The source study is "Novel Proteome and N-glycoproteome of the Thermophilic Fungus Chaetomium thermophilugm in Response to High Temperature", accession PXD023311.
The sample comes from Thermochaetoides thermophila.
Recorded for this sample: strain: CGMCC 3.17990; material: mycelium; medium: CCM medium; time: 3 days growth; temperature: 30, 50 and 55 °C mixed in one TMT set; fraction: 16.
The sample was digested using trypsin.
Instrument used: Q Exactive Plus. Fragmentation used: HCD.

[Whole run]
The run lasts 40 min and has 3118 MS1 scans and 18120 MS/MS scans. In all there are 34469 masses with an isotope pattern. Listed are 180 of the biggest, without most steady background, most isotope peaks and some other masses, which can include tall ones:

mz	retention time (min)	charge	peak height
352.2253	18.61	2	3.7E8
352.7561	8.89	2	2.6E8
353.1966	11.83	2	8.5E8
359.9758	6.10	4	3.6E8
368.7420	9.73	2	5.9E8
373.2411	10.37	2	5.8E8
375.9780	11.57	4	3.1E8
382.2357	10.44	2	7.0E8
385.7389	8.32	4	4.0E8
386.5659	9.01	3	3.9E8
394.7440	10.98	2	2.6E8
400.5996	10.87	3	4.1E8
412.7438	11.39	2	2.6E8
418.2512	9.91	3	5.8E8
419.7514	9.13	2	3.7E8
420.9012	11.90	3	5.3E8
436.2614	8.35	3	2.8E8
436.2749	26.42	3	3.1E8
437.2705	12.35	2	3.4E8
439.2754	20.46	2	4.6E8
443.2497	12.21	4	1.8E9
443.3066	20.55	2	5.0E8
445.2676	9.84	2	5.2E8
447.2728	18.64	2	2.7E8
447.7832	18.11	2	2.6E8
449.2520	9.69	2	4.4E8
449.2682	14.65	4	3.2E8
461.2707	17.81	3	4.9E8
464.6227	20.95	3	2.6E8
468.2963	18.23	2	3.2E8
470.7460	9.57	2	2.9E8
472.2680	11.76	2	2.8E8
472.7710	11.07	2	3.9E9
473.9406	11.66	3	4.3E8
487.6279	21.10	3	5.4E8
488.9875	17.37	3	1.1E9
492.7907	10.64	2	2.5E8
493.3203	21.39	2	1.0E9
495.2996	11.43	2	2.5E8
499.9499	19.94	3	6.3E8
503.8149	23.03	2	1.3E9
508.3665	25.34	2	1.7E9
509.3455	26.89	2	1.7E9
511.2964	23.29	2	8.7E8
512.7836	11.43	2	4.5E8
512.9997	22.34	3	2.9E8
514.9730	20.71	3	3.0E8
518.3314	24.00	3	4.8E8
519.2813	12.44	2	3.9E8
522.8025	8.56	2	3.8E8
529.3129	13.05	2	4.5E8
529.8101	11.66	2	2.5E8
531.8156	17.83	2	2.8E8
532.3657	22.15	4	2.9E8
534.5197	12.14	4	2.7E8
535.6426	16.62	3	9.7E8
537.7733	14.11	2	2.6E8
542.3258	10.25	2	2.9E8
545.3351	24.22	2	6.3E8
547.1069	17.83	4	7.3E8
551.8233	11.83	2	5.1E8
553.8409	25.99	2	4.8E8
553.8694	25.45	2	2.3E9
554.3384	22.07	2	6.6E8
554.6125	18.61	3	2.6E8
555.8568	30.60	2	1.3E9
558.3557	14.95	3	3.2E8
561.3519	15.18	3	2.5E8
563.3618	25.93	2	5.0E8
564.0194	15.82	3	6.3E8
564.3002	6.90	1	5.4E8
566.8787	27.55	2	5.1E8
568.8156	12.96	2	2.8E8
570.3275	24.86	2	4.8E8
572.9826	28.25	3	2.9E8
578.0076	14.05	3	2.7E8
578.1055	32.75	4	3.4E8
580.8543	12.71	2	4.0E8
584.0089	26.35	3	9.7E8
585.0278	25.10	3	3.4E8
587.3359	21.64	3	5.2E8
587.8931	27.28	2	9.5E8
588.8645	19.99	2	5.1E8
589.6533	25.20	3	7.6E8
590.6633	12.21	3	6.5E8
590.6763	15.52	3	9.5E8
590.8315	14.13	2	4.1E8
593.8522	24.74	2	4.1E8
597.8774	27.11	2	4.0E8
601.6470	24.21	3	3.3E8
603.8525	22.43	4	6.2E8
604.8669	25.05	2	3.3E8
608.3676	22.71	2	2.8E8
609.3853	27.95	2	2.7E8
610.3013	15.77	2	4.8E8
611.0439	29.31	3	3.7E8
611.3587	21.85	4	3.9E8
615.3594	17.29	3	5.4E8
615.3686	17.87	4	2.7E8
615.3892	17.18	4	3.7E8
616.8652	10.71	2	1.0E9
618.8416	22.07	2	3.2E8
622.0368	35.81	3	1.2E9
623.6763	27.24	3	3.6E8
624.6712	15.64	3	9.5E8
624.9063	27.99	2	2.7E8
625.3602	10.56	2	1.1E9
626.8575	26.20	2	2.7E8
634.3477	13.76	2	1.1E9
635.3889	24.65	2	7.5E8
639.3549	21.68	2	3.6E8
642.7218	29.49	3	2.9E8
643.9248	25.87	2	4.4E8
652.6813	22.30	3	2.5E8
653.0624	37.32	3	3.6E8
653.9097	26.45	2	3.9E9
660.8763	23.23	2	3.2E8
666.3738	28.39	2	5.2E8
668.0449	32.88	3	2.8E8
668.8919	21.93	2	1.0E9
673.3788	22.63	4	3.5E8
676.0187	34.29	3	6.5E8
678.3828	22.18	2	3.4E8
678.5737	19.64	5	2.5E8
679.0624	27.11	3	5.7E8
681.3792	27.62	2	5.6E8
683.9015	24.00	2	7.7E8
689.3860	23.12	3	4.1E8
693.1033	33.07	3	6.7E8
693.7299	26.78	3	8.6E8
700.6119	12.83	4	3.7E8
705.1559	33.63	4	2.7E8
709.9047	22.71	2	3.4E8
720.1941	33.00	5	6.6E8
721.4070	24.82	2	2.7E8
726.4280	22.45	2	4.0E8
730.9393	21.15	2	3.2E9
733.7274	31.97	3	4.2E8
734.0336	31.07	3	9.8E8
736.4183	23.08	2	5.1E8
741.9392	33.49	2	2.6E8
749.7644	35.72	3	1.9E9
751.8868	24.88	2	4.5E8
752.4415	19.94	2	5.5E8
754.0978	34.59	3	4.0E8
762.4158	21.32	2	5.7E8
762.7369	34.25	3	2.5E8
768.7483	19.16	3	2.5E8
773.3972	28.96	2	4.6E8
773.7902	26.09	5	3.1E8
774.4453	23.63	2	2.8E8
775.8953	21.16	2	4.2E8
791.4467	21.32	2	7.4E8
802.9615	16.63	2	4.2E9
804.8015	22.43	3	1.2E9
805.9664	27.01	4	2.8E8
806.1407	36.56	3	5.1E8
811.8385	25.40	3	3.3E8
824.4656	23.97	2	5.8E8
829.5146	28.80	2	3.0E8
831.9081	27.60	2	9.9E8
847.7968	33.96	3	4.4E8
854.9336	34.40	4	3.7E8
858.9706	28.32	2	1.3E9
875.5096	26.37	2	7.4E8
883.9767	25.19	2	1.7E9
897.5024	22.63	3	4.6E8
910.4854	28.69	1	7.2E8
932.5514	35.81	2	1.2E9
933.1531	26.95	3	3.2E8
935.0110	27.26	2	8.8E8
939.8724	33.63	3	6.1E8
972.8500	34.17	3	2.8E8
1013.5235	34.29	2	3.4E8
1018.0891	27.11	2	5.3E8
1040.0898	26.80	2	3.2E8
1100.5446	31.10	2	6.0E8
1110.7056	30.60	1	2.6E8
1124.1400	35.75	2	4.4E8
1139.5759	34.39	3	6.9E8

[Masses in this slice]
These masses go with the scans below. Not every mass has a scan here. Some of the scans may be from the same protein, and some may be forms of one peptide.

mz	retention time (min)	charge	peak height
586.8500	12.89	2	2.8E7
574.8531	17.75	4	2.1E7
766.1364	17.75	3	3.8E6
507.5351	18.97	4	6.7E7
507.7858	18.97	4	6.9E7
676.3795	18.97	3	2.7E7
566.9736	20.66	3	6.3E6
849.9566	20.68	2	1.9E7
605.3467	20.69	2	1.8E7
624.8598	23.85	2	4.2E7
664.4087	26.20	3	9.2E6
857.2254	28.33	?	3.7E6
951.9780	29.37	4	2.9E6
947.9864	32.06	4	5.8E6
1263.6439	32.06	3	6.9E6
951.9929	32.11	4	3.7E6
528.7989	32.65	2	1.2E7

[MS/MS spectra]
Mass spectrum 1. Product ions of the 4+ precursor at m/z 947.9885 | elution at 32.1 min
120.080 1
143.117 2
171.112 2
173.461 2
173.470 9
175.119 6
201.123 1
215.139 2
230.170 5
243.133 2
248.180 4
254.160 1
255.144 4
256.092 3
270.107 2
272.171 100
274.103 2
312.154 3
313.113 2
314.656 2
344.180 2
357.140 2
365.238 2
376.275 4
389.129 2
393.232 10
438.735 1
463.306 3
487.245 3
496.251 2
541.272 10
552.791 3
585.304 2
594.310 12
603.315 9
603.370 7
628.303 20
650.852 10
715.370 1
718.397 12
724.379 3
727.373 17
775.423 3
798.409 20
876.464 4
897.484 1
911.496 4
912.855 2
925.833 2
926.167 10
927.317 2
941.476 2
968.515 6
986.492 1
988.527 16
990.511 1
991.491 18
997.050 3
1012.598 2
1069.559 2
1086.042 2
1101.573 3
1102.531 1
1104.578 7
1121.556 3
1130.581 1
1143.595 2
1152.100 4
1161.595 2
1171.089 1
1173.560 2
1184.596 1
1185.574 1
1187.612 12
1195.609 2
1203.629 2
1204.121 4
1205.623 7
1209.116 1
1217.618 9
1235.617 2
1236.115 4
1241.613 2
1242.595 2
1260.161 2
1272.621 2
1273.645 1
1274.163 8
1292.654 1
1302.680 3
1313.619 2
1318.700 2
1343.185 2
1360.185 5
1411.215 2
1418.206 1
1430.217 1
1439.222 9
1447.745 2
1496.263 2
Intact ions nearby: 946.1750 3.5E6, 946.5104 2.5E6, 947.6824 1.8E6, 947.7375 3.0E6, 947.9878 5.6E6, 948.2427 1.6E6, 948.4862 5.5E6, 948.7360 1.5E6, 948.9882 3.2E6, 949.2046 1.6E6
Matched peaks: 175.119 = y1 +R | 272.171 = y2 +P | 541.272 = y5 +PGD | 628.303 = y6 +S | 314.656 = y6 2+ | 727.373 = y7 +V | 798.409 = y8 +A | 911.496 = y9 +I | 968.515 = y10 +G | 1069.559 = y11 +T | 1184.596 = y12 +D | 1241.613 = y13 +G | 1086.042 = y21 2+ | 1121.556 = y22 2+ +A | 1171.089 = y23 2+ +V | 1235.617 = y24 2+ +E | 393.232 = b1 +[TMT6plex]-Y | 603.370 = b3 +PI | 718.397 = b4 +D | 775.423 = b5 +G | 876.464 = b6 +T | 991.491 = b7 +D | 1104.578 = b8 +L | 1205.623 = b9 +T | 1318.700 = b10 +I | 1447.745 = b11 +E | 988.527 = b16 2+ | 1101.573 = b18 2+ +PE | 1152.100 = b19 2+ +T | 1217.618 = b20 2+ +M | 1274.163 = b21 2+ +L | 1302.680 = b22 2+ +G | 1360.185 = b23 2+ +D | 1439.222 = b25 2+ +TG | 254.160 = y2-H2O | 255.144 = y2-NH3 | 1187.612 = b9-H2O | 1143.595 = b19-NH3 2+ | 1209.116 = b20-NH3 2+ | 1430.217 = b25-H2O 2+ | 365.238 = a1 | 143.117 = VA-CO internal | 171.112 = VA internal | 215.139 = LT internal | 243.133 = IE internal | 256.092 = DGT-H2O internal | 270.107 = PGD internal | 274.103 = DGT internal | 344.180 = TIE internal | 357.140 = SPGD internal | 389.129 = DGTD internal | 230.170 = whole tag | 1236.115 = y24 2+ 13C
Top hit: [TMT6plex]-YPIDGTDLTIEVATTRPETMLGDTGIAVSPGDPR at M+1
Conf.: 0.99
Source protein: Valine--tRNA ligase, mitochondrial (CTHT_0011860, G0S102, Chaetomium thermophilum)

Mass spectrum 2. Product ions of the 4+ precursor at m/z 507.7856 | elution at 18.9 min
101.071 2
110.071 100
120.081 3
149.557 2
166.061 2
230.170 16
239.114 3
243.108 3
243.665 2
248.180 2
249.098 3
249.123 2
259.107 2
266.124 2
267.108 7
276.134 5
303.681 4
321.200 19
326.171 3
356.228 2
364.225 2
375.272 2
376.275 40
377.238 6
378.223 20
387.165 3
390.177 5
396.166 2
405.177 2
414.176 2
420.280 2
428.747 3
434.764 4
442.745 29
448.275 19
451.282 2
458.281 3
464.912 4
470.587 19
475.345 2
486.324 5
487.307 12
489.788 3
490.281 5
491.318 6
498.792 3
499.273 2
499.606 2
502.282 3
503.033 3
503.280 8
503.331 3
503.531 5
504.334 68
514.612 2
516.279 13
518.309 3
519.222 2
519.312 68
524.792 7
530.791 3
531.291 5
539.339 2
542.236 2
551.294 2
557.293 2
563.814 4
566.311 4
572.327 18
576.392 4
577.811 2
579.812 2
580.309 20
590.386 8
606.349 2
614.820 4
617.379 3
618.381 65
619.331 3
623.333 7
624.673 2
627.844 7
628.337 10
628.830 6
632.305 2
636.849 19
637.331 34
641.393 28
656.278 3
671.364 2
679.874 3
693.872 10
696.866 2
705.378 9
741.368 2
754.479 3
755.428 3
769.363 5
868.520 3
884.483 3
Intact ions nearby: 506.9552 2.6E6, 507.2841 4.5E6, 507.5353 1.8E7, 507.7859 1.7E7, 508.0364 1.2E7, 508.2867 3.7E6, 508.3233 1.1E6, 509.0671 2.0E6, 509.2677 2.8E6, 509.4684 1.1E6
Matched peaks: 376.275 = y1 +K[TMT6plex] | 504.334 = y2 +Q | 641.393 = y3 +H | 321.200 = y3 2+ | 754.479 = y4 +L | 868.520 = y5 +N | 434.764 = y5 2+ | 498.792 = y6 2+ +Q | 572.327 = y7 2+ +F | 636.849 = y8 2+ +E | 705.378 = y9 2+ +H | 470.587 = y9 3+ | 377.238 = b1 +[TMT6plex]-F | 448.275 = b2 +A | 519.312 = b3 +A | 618.381 = b4 +V | 378.223 = b5 2+ +H | 884.483 = b6 +E | 442.745 = b6 2+ | 516.279 = b7 2+ +F | 580.309 = b8 2+ +Q | 637.331 = b9 2+ +N | 693.872 = b10 2+ +L | 551.294 = b12 3+ +HQ | 486.324 = y2-H2O | 487.307 = y2-NH3 | 490.281 = y6-NH3 2+ | 563.814 = y7-NH3 2+ | 627.844 = y8-H2O 2+ | 696.866 = y9-NH3 2+ | 420.280 = a2 | 491.318 = a3 | 590.386 = a4 | 503.033 = parent-H2O 4+ | 503.280 = parent-NH3 4+ | 239.114 = HE-CO internal | 243.108 = QN internal | 249.098 = HE-H2O internal | 266.124 = HQ internal | 267.108 = HE internal | 276.134 = FQ internal | 387.165 = EFQ-H2O internal | 390.177 = FQN internal | 396.166 = HEF-H2O internal | 405.177 = EFQ internal | 414.176 = HEF internal | 519.222 = EFQN internal | 542.236 = HEFQ internal | 101.071 = imm. Q | 110.071 = imm. H | 120.081 = imm. F | 230.170 = whole tag | 503.531 = parent-NH3 4+ 13C
Top hit: [TMT6plex]-FAAVHEFQNLHQK[TMT6plex] at M+1
Conf.: 0.99
Source protein: Glycogen [starch] synthase (CTHT_0028430, G0S7Q3, Chaetomium thermophilum)

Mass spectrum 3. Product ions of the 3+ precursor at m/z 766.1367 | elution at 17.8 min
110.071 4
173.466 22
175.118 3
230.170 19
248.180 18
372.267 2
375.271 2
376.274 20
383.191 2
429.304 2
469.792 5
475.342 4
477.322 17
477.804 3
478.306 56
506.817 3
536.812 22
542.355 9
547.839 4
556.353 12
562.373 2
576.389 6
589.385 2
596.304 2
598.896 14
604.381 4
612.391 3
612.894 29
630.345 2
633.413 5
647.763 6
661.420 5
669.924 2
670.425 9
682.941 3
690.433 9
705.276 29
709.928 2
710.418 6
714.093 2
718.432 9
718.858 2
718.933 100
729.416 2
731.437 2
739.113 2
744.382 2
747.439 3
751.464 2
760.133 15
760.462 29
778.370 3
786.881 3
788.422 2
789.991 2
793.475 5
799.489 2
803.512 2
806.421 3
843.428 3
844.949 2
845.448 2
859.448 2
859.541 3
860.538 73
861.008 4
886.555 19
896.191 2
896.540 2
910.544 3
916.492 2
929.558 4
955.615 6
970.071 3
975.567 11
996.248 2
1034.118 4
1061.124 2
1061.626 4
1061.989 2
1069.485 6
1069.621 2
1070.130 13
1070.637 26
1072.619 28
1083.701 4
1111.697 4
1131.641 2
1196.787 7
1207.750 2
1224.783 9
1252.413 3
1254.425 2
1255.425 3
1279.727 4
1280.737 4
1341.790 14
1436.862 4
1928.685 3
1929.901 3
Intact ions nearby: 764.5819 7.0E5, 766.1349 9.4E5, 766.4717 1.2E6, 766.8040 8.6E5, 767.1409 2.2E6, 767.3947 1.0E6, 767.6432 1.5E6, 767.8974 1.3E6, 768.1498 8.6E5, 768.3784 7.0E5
Matched peaks: 376.274 = y1 +K[TMT6plex] | 477.322 = y2 +T | 576.389 = y3 +V | 690.433 = y4 +N | 803.512 = y5 +L | 860.538 = y6 +G | 975.567 = y7 +N[Deamidated] | 1072.619 = y8 +P | 536.812 = y8 2+ | 1341.790 = y11 +GVL | 372.267 = b2 2+ +[TMT6plex]-RK[TMT6plex] | 955.615 = b4 +PD | 478.306 = b4 2+ | 506.817 = b5 2+ +G | 1111.697 = b6 +V | 556.353 = b6 2+ | 1224.783 = b7 +L | 612.894 = b7 2+ | 661.420 = b8 2+ +P | 1436.862 = b9 +N[Deamidated] | 718.933 = b9 2+ | 747.439 = b10 2+ +G | 861.008 = b12 2+ +LN | 910.544 = b13 2+ +V | 469.792 = b4-NH3 2+ | 547.839 = b6-NH3 2+ | 1207.750 = b7-NH3 | 604.381 = b7-NH3 2+ | 709.928 = b9-H2O 2+ | 710.418 = b9-NH3 2+ | 1083.701 = a6 | 1196.787 = a7 | 760.133 = parent-H2O 3+ | 760.462 = parent-NH3 3+ | 383.191 = LPN[Deamidated]G internal | 596.304 = PN[Deamidated]GLNV internal | 230.170 = whole tag
Top hit: [TMT6plex]-RK[TMT6plex]PDGVLPN[Deamidated]GLNVTK[TMT6plex]
Conf.: 0.99
Source protein: Glycogen [starch] synthase (CTHT_0028430, G0S7Q3, Chaetomium thermophilum)

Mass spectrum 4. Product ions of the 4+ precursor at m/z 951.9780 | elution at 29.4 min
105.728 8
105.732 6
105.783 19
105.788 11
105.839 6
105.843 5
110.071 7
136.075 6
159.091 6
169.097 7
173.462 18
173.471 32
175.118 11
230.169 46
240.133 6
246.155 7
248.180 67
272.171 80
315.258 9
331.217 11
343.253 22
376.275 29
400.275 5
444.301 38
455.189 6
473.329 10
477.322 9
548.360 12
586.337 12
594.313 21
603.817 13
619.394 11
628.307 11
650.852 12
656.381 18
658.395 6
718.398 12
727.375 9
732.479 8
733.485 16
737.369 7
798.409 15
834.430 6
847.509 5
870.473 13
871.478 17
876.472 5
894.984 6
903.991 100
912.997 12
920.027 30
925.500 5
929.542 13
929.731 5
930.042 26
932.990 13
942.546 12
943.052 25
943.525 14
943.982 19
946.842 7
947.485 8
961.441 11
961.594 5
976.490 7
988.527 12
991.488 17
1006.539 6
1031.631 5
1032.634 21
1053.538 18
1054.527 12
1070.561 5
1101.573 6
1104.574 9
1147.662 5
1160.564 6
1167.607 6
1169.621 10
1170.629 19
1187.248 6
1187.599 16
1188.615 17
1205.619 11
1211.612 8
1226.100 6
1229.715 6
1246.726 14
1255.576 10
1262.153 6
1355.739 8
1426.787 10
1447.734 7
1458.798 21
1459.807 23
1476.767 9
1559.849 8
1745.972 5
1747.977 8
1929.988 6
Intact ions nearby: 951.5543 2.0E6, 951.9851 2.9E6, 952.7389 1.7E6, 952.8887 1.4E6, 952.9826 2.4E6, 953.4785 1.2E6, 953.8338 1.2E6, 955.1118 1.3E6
Matched peaks: none made
Top hit: unassigned

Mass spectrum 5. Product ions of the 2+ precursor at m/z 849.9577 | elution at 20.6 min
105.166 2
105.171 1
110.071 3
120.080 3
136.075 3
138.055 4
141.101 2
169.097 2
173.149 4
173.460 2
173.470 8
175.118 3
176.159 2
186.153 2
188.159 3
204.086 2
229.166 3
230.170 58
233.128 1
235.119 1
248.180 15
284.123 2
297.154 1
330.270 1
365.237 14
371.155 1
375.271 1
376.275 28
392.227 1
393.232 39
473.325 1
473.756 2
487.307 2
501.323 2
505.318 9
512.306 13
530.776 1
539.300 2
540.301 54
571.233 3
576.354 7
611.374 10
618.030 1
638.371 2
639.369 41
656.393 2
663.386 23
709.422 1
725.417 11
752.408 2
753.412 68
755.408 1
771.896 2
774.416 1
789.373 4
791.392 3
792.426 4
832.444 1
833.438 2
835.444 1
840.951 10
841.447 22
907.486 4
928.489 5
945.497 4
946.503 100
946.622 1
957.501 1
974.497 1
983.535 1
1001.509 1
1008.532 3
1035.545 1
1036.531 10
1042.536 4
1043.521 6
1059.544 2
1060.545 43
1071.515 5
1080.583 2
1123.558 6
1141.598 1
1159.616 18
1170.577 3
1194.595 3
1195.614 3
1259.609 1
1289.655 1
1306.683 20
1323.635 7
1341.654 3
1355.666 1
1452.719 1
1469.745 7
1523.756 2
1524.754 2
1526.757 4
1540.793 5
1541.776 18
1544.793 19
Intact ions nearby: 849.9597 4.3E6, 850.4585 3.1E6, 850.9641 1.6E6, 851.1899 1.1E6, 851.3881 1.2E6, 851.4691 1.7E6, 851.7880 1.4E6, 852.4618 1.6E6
Matched peaks: 376.275 = y1 +K[TMT6plex] | 505.318 = y2 +E | 576.354 = y3 +A | 663.386 = y4 +S | 792.426 = y5 +E | 946.503 = y7 +PG | 473.756 = y7 2+ | 1060.545 = y8 +N | 530.776 = y8 2+ | 1159.616 = y9 +V | 1306.683 = y10 +F | 393.232 = b1 +[TMT6plex]-Y | 540.301 = b2 +F | 639.369 = b3 +V | 753.412 = b4 +N | 907.486 = b6 +PG | 1036.531 = b7 +E | 1123.558 = b8 +S | 1194.595 = b9 +A | 1323.635 = b10 +E | 487.307 = y2-H2O | 774.416 = y5-H2O | 928.489 = y7-H2O | 1042.536 = y8-H2O | 1043.521 = y8-NH3 | 1141.598 = y9-H2O | 1289.655 = y10-NH3 | 833.438 = b5-NH3 | 365.237 = a1 | 512.306 = a2 | 611.374 = a3 | 725.417 = a4 | 1008.532 = a7 | 840.951 = parent-H2O 2+ | 841.447 = parent-NH3 2+ | 284.123 = PGE internal | 371.155 = PGES internal | 571.233 = PGESAE internal | 120.080 = imm. F | 136.075 = imm. Y | 230.170 = whole tag
Top hit: [TMT6plex]-YFVNPGESAEK[TMT6plex]
Conf.: 0.99
Source protein: Phospholipase (CTHT_0038480, G0S8L2, Chaetomium thermophilum)

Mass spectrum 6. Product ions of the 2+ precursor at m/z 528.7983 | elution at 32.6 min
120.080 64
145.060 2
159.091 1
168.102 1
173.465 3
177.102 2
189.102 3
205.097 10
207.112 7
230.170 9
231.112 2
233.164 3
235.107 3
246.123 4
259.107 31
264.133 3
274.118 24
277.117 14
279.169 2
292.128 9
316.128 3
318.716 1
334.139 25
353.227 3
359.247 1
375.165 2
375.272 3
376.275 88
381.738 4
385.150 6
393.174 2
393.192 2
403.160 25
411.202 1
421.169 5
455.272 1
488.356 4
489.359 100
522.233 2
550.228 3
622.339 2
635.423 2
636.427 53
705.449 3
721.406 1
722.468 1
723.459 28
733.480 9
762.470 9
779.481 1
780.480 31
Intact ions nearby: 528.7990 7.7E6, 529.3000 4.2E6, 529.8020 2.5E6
Matched peaks: 376.275 = y1 +K[TMT6plex] | 489.359 = y2 +L | 636.427 = y3 +F | 723.459 = y4 +S | 780.480 = y5 +G | 277.117 = b2 +[Acetyl]-SF | 334.139 = b3 +G | 421.169 = b4 +S | 359.247 = y1-NH3 | 705.449 = y4-H2O | 353.227 = y4-H2O 2+ | 762.470 = y5-H2O | 381.738 = y5-H2O 2+ | 455.272 = y6-H2O 2+ | 259.107 = b2-H2O | 316.128 = b3-H2O | 403.160 = b4-H2O | 550.228 = b5-H2O | 393.174 = a4 | 145.060 = GS internal | 177.102 = FG-CO internal | 205.097 = FG internal | 207.112 = SF-CO internal | 235.107 = SF internal | 274.118 = FGS-H2O internal | 292.128 = FGS internal | 120.080 = imm. F | 230.170 = whole tag
Top hit: [Acetyl]-SFGSFLK[TMT6plex]
Conf.: 0.99
Source protein: Phospholipase (CTHT_0038480, G0S8L2, Chaetomium thermophilum)

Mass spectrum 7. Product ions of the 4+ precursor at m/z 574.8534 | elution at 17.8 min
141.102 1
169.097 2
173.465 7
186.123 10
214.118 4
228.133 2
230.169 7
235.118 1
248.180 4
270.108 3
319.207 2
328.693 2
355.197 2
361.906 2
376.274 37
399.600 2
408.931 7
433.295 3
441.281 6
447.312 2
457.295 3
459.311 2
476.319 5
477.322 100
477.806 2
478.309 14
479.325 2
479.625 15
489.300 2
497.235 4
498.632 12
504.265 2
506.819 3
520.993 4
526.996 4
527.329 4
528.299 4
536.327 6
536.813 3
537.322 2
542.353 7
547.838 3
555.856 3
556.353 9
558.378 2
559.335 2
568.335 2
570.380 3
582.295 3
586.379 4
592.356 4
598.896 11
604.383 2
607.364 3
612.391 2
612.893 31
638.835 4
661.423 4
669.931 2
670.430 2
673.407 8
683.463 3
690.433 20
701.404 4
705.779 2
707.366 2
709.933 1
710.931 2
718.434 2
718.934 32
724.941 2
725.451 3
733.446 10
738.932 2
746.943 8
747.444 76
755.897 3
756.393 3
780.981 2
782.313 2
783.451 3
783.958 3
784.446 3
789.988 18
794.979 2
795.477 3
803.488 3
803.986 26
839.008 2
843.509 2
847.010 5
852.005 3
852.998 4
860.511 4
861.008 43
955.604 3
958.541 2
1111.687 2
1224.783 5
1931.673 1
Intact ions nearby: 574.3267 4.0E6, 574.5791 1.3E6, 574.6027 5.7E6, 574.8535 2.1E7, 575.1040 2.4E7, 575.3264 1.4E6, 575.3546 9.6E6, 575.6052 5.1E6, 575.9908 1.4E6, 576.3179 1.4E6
Same neutral mass as scan 3, at another charge and at about the same time. Recurring here: scan 3's b8 2+, b9 2+, b10 2+, b12 2+, y1, y2, y4 and y8 2+.
Matched peaks: 376.274 = y1 +K[TMT6plex] | 477.322 = y2 +T | 690.433 = y4 +NV | 536.813 = y8 2+ | 955.604 = b4 | 478.309 = b4 2+ | 319.207 = b4 3+ | 506.819 = b5 2+ +G | 1111.687 = b6 +V | 556.353 = b6 2+ | 1224.783 = b7 +L | 612.893 = b7 2+ | 408.931 = b7 3+ | 661.423 = b8 2+ +P | 441.281 = b8 3+ | 718.934 = b9 2+ +N[Deamidated] | 479.625 = b9 3+ | 747.444 = b10 2+ +G | 498.632 = b10 3+ | 803.986 = b11 2+ +L | 536.327 = b11 3+ | 861.008 = b12 2+ +N | 607.364 = b13 3+ +V | 459.311 = y2-H2O | 558.378 = y3-H2O | 673.407 = y4-NH3 | 843.509 = y6-NH3 | 958.541 = y7-NH3 | 528.299 = y8-NH3 2+ | 547.838 = b6-NH3 2+ | 604.383 = b7-NH3 2+ | 709.933 = b9-H2O 2+ | 738.932 = b10-NH3 2+ | 794.979 = b11-H2O 2+ | 795.477 = b11-NH3 2+ | 852.005 = b12-H2O 2+ | 186.123 = NV-CO internal | 214.118 = NV internal | 228.133 = LN internal | 270.108 = PDG internal | 497.235 = PN[Deamidated]GLN internal | 230.169 = whole tag
Top hit: [TMT6plex]-RK[TMT6plex]PDGVLPN[Deamidated]GLNVTK[TMT6plex]
Conf.: 0.98
Source protein: Glycogen [starch] synthase (CTHT_0028430, G0S7Q3, Chaetomium thermophilum)

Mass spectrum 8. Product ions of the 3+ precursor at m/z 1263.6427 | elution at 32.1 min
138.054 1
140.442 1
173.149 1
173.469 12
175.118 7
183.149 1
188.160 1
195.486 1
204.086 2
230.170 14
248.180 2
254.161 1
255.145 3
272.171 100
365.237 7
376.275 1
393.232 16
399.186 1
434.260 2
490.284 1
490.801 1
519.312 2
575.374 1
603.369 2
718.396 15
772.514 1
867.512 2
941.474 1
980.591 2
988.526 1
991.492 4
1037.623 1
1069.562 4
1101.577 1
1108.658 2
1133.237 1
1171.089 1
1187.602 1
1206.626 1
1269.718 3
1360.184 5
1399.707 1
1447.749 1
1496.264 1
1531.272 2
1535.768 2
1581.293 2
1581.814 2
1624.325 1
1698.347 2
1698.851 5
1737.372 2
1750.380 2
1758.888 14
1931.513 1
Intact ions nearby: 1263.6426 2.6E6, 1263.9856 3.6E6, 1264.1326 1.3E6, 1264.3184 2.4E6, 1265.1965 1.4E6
Matched peaks: 175.118 = y1 +R | 272.171 = y2 +P | 1069.562 = y11 | 1171.089 = y23 2+ | 1535.768 = y30 2+ | 1698.347 = y33 2+ +PID | 393.232 = b1 +[TMT6plex]-Y | 490.284 = b2 +P | 603.369 = b3 +I | 718.396 = b4 +D | 991.492 = b7 +GTD | 1447.749 = b11 | 988.526 = b16 2+ | 1101.577 = b18 2+ +PE | 1360.184 = b23 2+ | 1531.272 = b27 2+ | 1624.325 = b29 2+ +VS | 1758.888 = b32 2+ +PGD | 254.161 = y2-H2O | 255.145 = y2-NH3 | 1187.602 = b9-H2O | 1750.380 = b32-NH3 2+ | 365.237 = a1 | 575.374 = a3 | 230.170 = whole tag | 1698.851 = y33 2+ 13C
Top hit: [TMT6plex]-YPIDGTDLTIEVATTRPETMLGDTGIAVSPGDPR at M+1
Conf.: 0.90
Source protein: Valine--tRNA ligase, mitochondrial (CTHT_0011860, G0S102, Chaetomium thermophilum)

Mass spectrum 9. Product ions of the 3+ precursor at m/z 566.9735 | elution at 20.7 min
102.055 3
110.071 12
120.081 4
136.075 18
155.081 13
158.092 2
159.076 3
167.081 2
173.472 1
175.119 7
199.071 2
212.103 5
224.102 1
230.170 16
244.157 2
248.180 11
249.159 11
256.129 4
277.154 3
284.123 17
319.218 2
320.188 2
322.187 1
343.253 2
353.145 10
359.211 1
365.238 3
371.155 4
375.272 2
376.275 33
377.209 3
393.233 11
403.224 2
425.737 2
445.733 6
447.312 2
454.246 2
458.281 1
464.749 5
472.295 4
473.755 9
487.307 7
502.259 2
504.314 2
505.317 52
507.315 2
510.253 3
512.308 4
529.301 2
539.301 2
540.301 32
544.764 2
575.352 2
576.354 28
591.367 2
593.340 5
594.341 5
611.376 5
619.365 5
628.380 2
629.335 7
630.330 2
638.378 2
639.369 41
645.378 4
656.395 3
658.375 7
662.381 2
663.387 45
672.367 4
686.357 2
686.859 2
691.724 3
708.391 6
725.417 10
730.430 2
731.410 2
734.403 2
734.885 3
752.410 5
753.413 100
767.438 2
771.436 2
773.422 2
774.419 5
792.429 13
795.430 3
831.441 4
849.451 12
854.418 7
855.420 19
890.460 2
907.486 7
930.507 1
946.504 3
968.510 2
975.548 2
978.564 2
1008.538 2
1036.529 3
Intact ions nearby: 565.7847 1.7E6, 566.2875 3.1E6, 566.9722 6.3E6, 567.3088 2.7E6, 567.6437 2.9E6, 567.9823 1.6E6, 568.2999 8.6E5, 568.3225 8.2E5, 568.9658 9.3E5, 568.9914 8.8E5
Same neutral mass as scan 5, in a different charge state and at about the same time. Shared peaks include scan 5's b7, y1, y2, y3, y4, y5, y7 and y7 2+.
Matched peaks: 376.275 = y1 +K[TMT6plex] | 505.317 = y2 +E | 576.354 = y3 +A | 663.387 = y4 +S | 792.429 = y5 +E | 849.451 = y6 +G | 946.504 = y7 +P | 473.755 = y7 2+ | 393.233 = b1 +[TMT6plex]-Y | 540.301 = b2 +F | 639.369 = b3 +V | 753.413 = b4 +N | 907.486 = b6 +PG | 1036.529 = b7 +E | 487.307 = y2-H2O | 244.157 = y2-H2O 2+ | 645.378 = y4-H2O | 774.419 = y5-H2O | 831.441 = y6-H2O | 464.749 = y7-H2O 2+ | 890.460 = b6-NH3 | 365.238 = a1 | 512.308 = a2 | 611.376 = a3 | 725.417 = a4 | 1008.538 = a7 | 155.081 = PG internal | 159.076 = SA internal | 212.103 = NP internal | 284.123 = PGE internal | 371.155 = PGES internal | 102.055 = imm. E | 120.081 = imm. F | 136.075 = imm. Y | 230.170 = whole tag
Top hit: [TMT6plex]-YFVNPGESAEK[TMT6plex]
Conf.: 0.99
Source protein: Phospholipase (CTHT_0038480, G0S8L2, Chaetomium thermophilum)

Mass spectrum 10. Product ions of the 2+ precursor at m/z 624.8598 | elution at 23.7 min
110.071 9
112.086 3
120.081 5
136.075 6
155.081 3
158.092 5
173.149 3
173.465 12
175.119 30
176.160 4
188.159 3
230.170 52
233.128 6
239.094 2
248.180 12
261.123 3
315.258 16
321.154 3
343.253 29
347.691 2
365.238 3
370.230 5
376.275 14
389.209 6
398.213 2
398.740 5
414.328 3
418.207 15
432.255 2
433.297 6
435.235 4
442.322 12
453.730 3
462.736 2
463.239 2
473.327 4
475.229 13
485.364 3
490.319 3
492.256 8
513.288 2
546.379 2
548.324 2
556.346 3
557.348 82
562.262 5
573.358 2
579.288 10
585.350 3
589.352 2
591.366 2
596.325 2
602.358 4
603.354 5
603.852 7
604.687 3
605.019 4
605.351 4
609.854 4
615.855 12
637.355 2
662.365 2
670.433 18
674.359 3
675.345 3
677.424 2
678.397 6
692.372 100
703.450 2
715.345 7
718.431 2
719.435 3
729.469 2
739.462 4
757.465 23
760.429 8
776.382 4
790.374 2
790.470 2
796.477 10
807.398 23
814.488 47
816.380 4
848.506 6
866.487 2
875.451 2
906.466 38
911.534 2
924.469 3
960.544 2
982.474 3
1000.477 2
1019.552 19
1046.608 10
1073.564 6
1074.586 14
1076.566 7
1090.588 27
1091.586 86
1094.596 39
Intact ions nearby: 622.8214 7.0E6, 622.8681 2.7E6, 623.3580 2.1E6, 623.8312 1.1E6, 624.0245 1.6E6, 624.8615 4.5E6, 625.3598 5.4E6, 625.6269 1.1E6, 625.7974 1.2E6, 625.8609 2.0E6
Matched peaks: 175.119 = y1 +R | 435.235 = y3 +PY | 492.256 = y4 +G | 579.288 = y5 +S | 692.372 = y6 +L | 807.398 = y7 +D | 906.466 = y8 +V | 343.253 = b1 +[TMT6plex]-L | 442.322 = b2 +V | 557.348 = b3 +D | 670.433 = b4 +L | 757.465 = b5 +S | 814.488 = b6 +G | 911.534 = b7 +P | 158.092 = y1-NH3 | 321.154 = y2-NH3 | 418.207 = y3-NH3 | 475.229 = y4-NH3 | 562.262 = y5-NH3 | 674.359 = y6-H2O | 675.345 = y6-NH3 | 790.374 = y7-NH3 | 796.477 = b6-H2O | 315.258 = a1 | 414.328 = a2 | 729.469 = a5 | 615.855 = parent-H2O 2+ | 155.081 = GP internal | 233.128 = PY-CO internal | 261.123 = PY internal | 112.086 = imm. R-NH3 | 136.075 = imm. Y | 230.170 = whole tag
Top hit: [TMT6plex]-LVDLSGPYR
Conf.: 0.99
Source protein: TUG ubiquitin-like domain-containing protein (CTHT_0054180, G0SBN2, Chaetomium thermophilum)

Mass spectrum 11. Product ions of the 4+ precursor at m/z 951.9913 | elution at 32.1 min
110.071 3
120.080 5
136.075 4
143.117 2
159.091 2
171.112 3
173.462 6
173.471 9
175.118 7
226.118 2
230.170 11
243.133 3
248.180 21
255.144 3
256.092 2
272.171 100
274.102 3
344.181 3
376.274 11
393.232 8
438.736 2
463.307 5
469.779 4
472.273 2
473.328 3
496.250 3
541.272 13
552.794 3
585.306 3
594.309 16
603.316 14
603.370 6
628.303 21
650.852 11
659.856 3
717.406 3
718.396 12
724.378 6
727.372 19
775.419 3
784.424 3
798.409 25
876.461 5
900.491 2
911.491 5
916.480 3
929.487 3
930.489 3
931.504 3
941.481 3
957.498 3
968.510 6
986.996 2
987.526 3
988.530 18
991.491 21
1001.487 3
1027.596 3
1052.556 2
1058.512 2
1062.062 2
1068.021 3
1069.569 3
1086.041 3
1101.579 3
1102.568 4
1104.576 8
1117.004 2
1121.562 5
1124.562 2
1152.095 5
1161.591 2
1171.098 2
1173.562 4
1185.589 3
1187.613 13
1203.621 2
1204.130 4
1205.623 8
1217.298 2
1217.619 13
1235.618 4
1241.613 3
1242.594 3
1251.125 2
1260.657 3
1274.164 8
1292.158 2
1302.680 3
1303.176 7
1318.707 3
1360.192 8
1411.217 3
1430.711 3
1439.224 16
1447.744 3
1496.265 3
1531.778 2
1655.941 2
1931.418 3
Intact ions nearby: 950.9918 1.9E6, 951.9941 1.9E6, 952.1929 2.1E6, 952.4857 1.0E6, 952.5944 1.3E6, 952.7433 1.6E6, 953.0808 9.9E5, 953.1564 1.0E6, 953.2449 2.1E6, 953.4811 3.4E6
Matched peaks: 175.118 = y1 +R | 272.171 = y2 +P | 541.272 = y5 +PGD | 628.303 = y6 +S | 727.372 = y7 +V | 798.409 = y8 +A | 911.491 = y9 +I | 968.510 = y10 +G | 1069.569 = y11 +T | 1241.613 = y13 +GD | 393.232 = b1 +[TMT6plex]-Y | 603.370 = b3 +PI | 718.396 = b4 +D | 775.419 = b5 +G | 876.461 = b6 +T | 991.491 = b7 +D | 1104.576 = b8 +L | 1205.623 = b9 +T | 1318.707 = b10 +I | 1447.744 = b11 +E | 988.530 = b16 2+ | 1101.579 = b18 2+ +PE | 1152.095 = b19 2+ +T | 255.144 = y2-NH3 | 472.273 = b2-H2O | 1187.613 = b9-H2O | 143.117 = VA-CO internal | 171.112 = VA internal | 243.133 = IE internal | 256.092 = DGT-H2O internal | 274.102 = DGT internal | 344.181 = TIE internal | 136.075 = imm. Y | 230.170 = whole tag
Top hit: [TMT6plex]-YPIDGTDLTIEVATTRPETM[Oxidation]LGDTGIAVSPGDPR at M+1
Conf.: 0.90
Source protein: Valine--tRNA ligase, mitochondrial (CTHT_0011860, G0S102, Chaetomium thermophilum)

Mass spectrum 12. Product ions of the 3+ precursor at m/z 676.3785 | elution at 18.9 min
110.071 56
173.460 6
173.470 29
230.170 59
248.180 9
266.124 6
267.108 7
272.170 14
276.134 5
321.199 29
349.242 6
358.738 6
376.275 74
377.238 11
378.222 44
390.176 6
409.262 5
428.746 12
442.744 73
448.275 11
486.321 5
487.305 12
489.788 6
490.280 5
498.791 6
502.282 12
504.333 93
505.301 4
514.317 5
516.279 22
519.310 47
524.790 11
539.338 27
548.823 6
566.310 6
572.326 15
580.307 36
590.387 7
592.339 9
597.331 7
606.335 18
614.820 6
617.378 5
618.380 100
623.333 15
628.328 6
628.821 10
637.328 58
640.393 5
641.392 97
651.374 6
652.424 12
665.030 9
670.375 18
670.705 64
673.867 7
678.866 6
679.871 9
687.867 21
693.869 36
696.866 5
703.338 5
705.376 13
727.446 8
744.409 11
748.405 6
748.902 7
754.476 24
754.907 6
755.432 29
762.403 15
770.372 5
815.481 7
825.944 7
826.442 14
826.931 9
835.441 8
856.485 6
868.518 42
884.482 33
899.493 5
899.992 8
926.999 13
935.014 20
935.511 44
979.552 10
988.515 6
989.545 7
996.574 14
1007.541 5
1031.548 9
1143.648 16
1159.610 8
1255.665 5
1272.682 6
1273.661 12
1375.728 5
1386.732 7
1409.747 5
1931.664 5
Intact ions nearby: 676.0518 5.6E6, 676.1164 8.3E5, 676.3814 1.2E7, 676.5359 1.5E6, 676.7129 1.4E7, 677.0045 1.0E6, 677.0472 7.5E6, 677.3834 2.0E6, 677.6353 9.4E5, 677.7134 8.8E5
Matched peaks: 376.275 = y1 +K[TMT6plex] | 504.333 = y2 +Q | 641.392 = y3 +H | 321.199 = y3 2+ | 754.476 = y4 +L | 868.518 = y5 +N | 996.574 = y6 +Q | 498.791 = y6 2+ | 1143.648 = y7 +F | 572.326 = y7 2+ | 1272.682 = y8 +E | 1409.747 = y9 +H | 705.376 = y9 2+ | 754.907 = y10 2+ +V | 825.944 = y12 2+ +AA | 377.238 = b1 +[TMT6plex]-F | 448.275 = b2 +A | 519.310 = b3 +A | 618.380 = b4 +V | 755.432 = b5 +H | 378.222 = b5 2+ | 884.482 = b6 +E | 442.744 = b6 2+ | 1031.548 = b7 +F | 516.279 = b7 2+ | 1159.610 = b8 +Q | 580.307 = b8 2+ | 637.328 = b9 2+ +N | 1386.732 = b10 +L | 693.869 = b10 2+ | 762.403 = b11 2+ +H | 486.321 = y2-H2O | 487.305 = y2-NH3 | 979.552 = y6-NH3 | 490.280 = y6-NH3 2+ | 696.866 = y9-NH3 2+ | 628.328 = b9-H2O 2+ | 628.821 = b9-NH3 2+ | 349.242 = a1 | 590.387 = a4 | 727.446 = a5 | 856.485 = a6 | 670.375 = parent-H2O 3+ | 670.705 = parent-NH3 3+ | 266.124 = HQ internal | 267.108 = HE internal | 276.134 = FQ internal | 390.176 = FQN internal | 110.071 = imm. H | 230.170 = whole tag | 826.442 = y12 2+ 13C
Top hit: [TMT6plex]-FAAVHEFQNLHQK[TMT6plex]
Conf.: 0.99
Source protein: Glycogen [starch] synthase (CTHT_0028430, G0S7Q3, Chaetomium thermophilum)

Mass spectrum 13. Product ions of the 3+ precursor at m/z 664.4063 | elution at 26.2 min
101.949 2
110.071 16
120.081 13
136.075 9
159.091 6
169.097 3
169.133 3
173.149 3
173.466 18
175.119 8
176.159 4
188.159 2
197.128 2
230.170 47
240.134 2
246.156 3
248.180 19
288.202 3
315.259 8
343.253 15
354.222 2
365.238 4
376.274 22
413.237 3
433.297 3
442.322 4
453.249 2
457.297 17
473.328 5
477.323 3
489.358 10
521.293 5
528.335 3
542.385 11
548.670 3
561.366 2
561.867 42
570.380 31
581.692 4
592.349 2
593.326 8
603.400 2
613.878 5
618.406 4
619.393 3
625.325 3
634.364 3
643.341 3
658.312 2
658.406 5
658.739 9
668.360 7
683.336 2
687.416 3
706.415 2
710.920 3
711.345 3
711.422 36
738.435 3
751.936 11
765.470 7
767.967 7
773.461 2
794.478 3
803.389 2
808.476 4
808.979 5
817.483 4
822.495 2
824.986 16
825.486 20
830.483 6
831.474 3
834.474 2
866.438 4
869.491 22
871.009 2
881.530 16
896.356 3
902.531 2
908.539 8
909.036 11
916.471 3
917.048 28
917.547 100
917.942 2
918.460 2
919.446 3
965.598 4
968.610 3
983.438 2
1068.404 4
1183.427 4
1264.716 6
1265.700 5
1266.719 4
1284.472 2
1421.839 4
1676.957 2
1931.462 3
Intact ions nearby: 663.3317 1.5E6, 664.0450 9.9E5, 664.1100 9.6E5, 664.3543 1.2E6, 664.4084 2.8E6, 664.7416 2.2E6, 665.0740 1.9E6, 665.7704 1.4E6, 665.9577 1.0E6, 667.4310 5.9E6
Matched peaks: 376.274 = y1 +K[TMT6plex] | 489.358 = y2 +L | 618.406 = y3 +E | 765.470 = y4 +F | 561.867 = y5 2+ +K[TMT6plex] | 1421.839 = y8 +PSD | 711.422 = y8 2+ | 767.967 = y9 2+ +L | 824.986 = y10 2+ +N | 343.253 = b1 +[TMT6plex]-L | 457.297 = b2 +N | 570.380 = b3 +L | 869.491 = b6 +PSD | 613.878 = b7 2+ +K[TMT6plex] | 687.416 = b8 2+ +F | 751.936 = b9 2+ +E | 808.476 = b10 2+ +L | 315.259 = a1 | 542.385 = a3 | 658.406 = parent-H2O 3+ | 658.739 = parent-NH3 3+ | 120.081 = imm. F | 230.170 = whole tag | 808.979 = b10 2+ 13C | 825.486 = y10 2+ 13C
Top hit: [TMT6plex]-LNLPSDK[TMT6plex]FELK[TMT6plex]
Conf.: 0.99
Source protein: TUG ubiquitin-like domain-containing protein (CTHT_0054180, G0SBN2, Chaetomium thermophilum)

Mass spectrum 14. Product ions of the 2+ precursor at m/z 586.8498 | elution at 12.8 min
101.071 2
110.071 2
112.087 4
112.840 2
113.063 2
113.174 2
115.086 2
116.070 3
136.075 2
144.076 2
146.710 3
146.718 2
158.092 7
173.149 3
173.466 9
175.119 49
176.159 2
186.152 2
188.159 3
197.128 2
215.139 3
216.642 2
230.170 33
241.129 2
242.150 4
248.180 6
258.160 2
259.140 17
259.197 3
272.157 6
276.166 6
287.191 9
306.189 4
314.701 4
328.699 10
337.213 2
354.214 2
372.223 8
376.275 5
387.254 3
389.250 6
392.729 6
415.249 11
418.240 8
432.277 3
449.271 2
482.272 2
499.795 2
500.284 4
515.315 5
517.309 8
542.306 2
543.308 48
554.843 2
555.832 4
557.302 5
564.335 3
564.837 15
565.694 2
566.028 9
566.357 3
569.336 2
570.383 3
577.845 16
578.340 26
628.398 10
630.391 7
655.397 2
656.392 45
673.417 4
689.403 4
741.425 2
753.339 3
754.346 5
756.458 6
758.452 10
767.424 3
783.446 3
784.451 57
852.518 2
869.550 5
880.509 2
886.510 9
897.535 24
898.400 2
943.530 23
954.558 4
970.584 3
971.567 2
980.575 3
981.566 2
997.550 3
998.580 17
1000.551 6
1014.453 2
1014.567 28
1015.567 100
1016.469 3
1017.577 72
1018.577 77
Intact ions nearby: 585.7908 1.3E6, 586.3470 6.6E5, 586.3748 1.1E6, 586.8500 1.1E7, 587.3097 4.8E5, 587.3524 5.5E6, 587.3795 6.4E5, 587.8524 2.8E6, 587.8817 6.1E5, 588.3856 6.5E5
Matched peaks: 175.119 = y1 +R | 276.166 = y2 +T | 389.250 = y3 +L | 517.309 = y4 +Q | 630.391 = y5 +I | 758.452 = y6 +Q | 886.510 = y7 +Q | 287.191 = b1 +[TMT6plex]-G | 415.249 = b2 +Q | 543.308 = b3 +Q | 656.392 = b4 +I | 784.451 = b5 +Q | 897.535 = b6 +L | 998.580 = b7 +T | 158.092 = y1-NH3 | 259.140 = y2-NH3 | 372.223 = y3-NH3 | 500.284 = y4-NH3 | 741.425 = y6-NH3 | 767.424 = b5-NH3 | 880.509 = b6-NH3 | 980.575 = b7-H2O | 259.197 = a1 | 387.254 = a2 | 515.315 = a3 | 628.398 = a4 | 756.458 = a5 | 970.584 = a7 | 577.845 = parent-H2O 2+ | 578.340 = parent-NH3 2+ | 197.128 = LT-H2O internal | 215.139 = LT internal | 242.150 = QI internal | 101.071 = imm. Q | 112.087 = imm. R-NH3 | 230.170 = whole tag
Top hit: [TMT6plex]-GQQIQLTR
Conf.: 0.99
Source protein: Phospholipase (CTHT_0038480, G0S8L2, Chaetomium thermophilum)

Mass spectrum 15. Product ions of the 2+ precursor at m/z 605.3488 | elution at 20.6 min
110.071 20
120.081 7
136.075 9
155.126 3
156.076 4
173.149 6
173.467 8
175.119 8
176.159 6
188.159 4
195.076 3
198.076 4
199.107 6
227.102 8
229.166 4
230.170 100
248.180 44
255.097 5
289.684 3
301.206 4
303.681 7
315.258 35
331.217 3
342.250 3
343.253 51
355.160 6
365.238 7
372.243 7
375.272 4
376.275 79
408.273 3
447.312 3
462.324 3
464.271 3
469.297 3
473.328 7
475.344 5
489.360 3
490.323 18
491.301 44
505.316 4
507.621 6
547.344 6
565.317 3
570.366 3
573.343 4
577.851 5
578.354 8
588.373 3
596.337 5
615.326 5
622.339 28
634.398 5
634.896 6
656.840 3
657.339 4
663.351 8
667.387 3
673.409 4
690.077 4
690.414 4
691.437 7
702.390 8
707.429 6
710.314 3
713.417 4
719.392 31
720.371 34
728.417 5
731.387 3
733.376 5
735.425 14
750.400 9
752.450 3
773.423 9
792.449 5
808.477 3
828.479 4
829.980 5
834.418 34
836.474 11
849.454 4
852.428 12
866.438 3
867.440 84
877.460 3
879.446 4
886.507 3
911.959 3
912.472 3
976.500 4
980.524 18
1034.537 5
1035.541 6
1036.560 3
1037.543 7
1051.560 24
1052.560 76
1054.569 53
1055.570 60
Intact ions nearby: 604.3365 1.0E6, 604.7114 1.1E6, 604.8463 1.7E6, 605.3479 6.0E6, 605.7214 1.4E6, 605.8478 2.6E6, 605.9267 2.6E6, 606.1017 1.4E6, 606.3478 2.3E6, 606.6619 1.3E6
Matched peaks: 376.275 = y1 +K[TMT6plex] | 491.301 = y2 +D | 663.351 = y4 +GD | 720.371 = y5 +G | 867.440 = y6 +F | 343.253 = b1 +[TMT6plex]-I | 490.323 = b2 +F | 547.344 = b3 +G | 719.392 = b5 +GD | 834.418 = b6 +D | 315.258 = a1 | 462.324 = a2 | 596.337 = parent-H2O 2+ | 120.081 = imm. F | 230.170 = whole tag
Top hit: [TMT6plex]-IFGGDDK[TMT6plex]
Conf.: 0.95
Source protein: Phospholipase (CTHT_0038480, G0S8L2, Chaetomium thermophilum)

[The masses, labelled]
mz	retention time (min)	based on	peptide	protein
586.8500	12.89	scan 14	[TMT6plex]-GQQIQLTR	Phospholipase (G0S8L2)
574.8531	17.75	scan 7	[TMT6plex]-RK[TMT6plex]PDGVLPN[Deamidated]GLNVTK[TMT6plex]	Glycogen [starch] synthase (G0S7Q3)
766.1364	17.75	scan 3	[TMT6plex]-RK[TMT6plex]PDGVLPN[Deamidated]GLNVTK[TMT6plex]	Glycogen [starch] synthase (G0S7Q3)
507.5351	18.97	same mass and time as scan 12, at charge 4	[TMT6plex]-FAAVHEFQNLHQK[TMT6plex]	Glycogen [starch] synthase (G0S7Q3)
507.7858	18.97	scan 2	[TMT6plex]-FAAVHEFQNLHQK[TMT6plex] at M+1	Glycogen [starch] synthase (G0S7Q3)
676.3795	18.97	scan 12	[TMT6plex]-FAAVHEFQNLHQK[TMT6plex]	Glycogen [starch] synthase (G0S7Q3)
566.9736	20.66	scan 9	[TMT6plex]-YFVNPGESAEK[TMT6plex]	Phospholipase (G0S8L2)
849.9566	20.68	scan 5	[TMT6plex]-YFVNPGESAEK[TMT6plex]	Phospholipase (G0S8L2)
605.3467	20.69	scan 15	[TMT6plex]-IFGGDDK[TMT6plex]	Phospholipase (G0S8L2)
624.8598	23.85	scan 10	[TMT6plex]-LVDLSGPYR	TUG ubiquitin-like domain-containing protein (G0SBN2)
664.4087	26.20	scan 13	[TMT6plex]-LNLPSDK[TMT6plex]FELK[TMT6plex]	TUG ubiquitin-like domain-containing protein (G0SBN2)
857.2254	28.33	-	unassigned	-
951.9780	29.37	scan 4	unassigned	-
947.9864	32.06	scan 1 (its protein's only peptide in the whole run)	[TMT6plex]-YPIDGTDLTIEVATTRPETMLGDTGIAVSPGDPR at M+1	Valine--tRNA ligase, mitochondrial (G0S102) (rests on one peptide)
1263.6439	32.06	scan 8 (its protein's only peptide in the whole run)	[TMT6plex]-YPIDGTDLTIEVATTRPETMLGDTGIAVSPGDPR at M+1	Valine--tRNA ligase, mitochondrial (G0S102) (rests on one peptide)
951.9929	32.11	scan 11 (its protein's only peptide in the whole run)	[TMT6plex]-YPIDGTDLTIEVATTRPETM[Oxidation]LGDTGIAVSPGDPR at M+1	Valine--tRNA ligase, mitochondrial (G0S102) (rests on one peptide)
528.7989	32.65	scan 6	[Acetyl]-SFGSFLK[TMT6plex]	Phospholipase (G0S8L2)

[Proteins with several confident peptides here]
- Scans 2, 3, 7 and 12: 2 peptides of Glycogen [starch] synthase (CTHT_0028430, G0S7Q3, Chaetomium thermophilum). These scans cover residues 262-289 of its 705 residues.
- Scans 5, 6, 9, 14 and 15: 4 peptides of Phospholipase (CTHT_0038480, G0S8L2, Chaetomium thermophilum). These scans cover residues 2-8, 42-48, 422-429 and 784-794 of its 862 residues.
- Scans 10 and 13: 2 peptides of TUG ubiquitin-like domain-containing protein (CTHT_0054180, G0SBN2, Chaetomium thermophilum). These scans cover residues 36-46 and 51-59 of its 474 residues.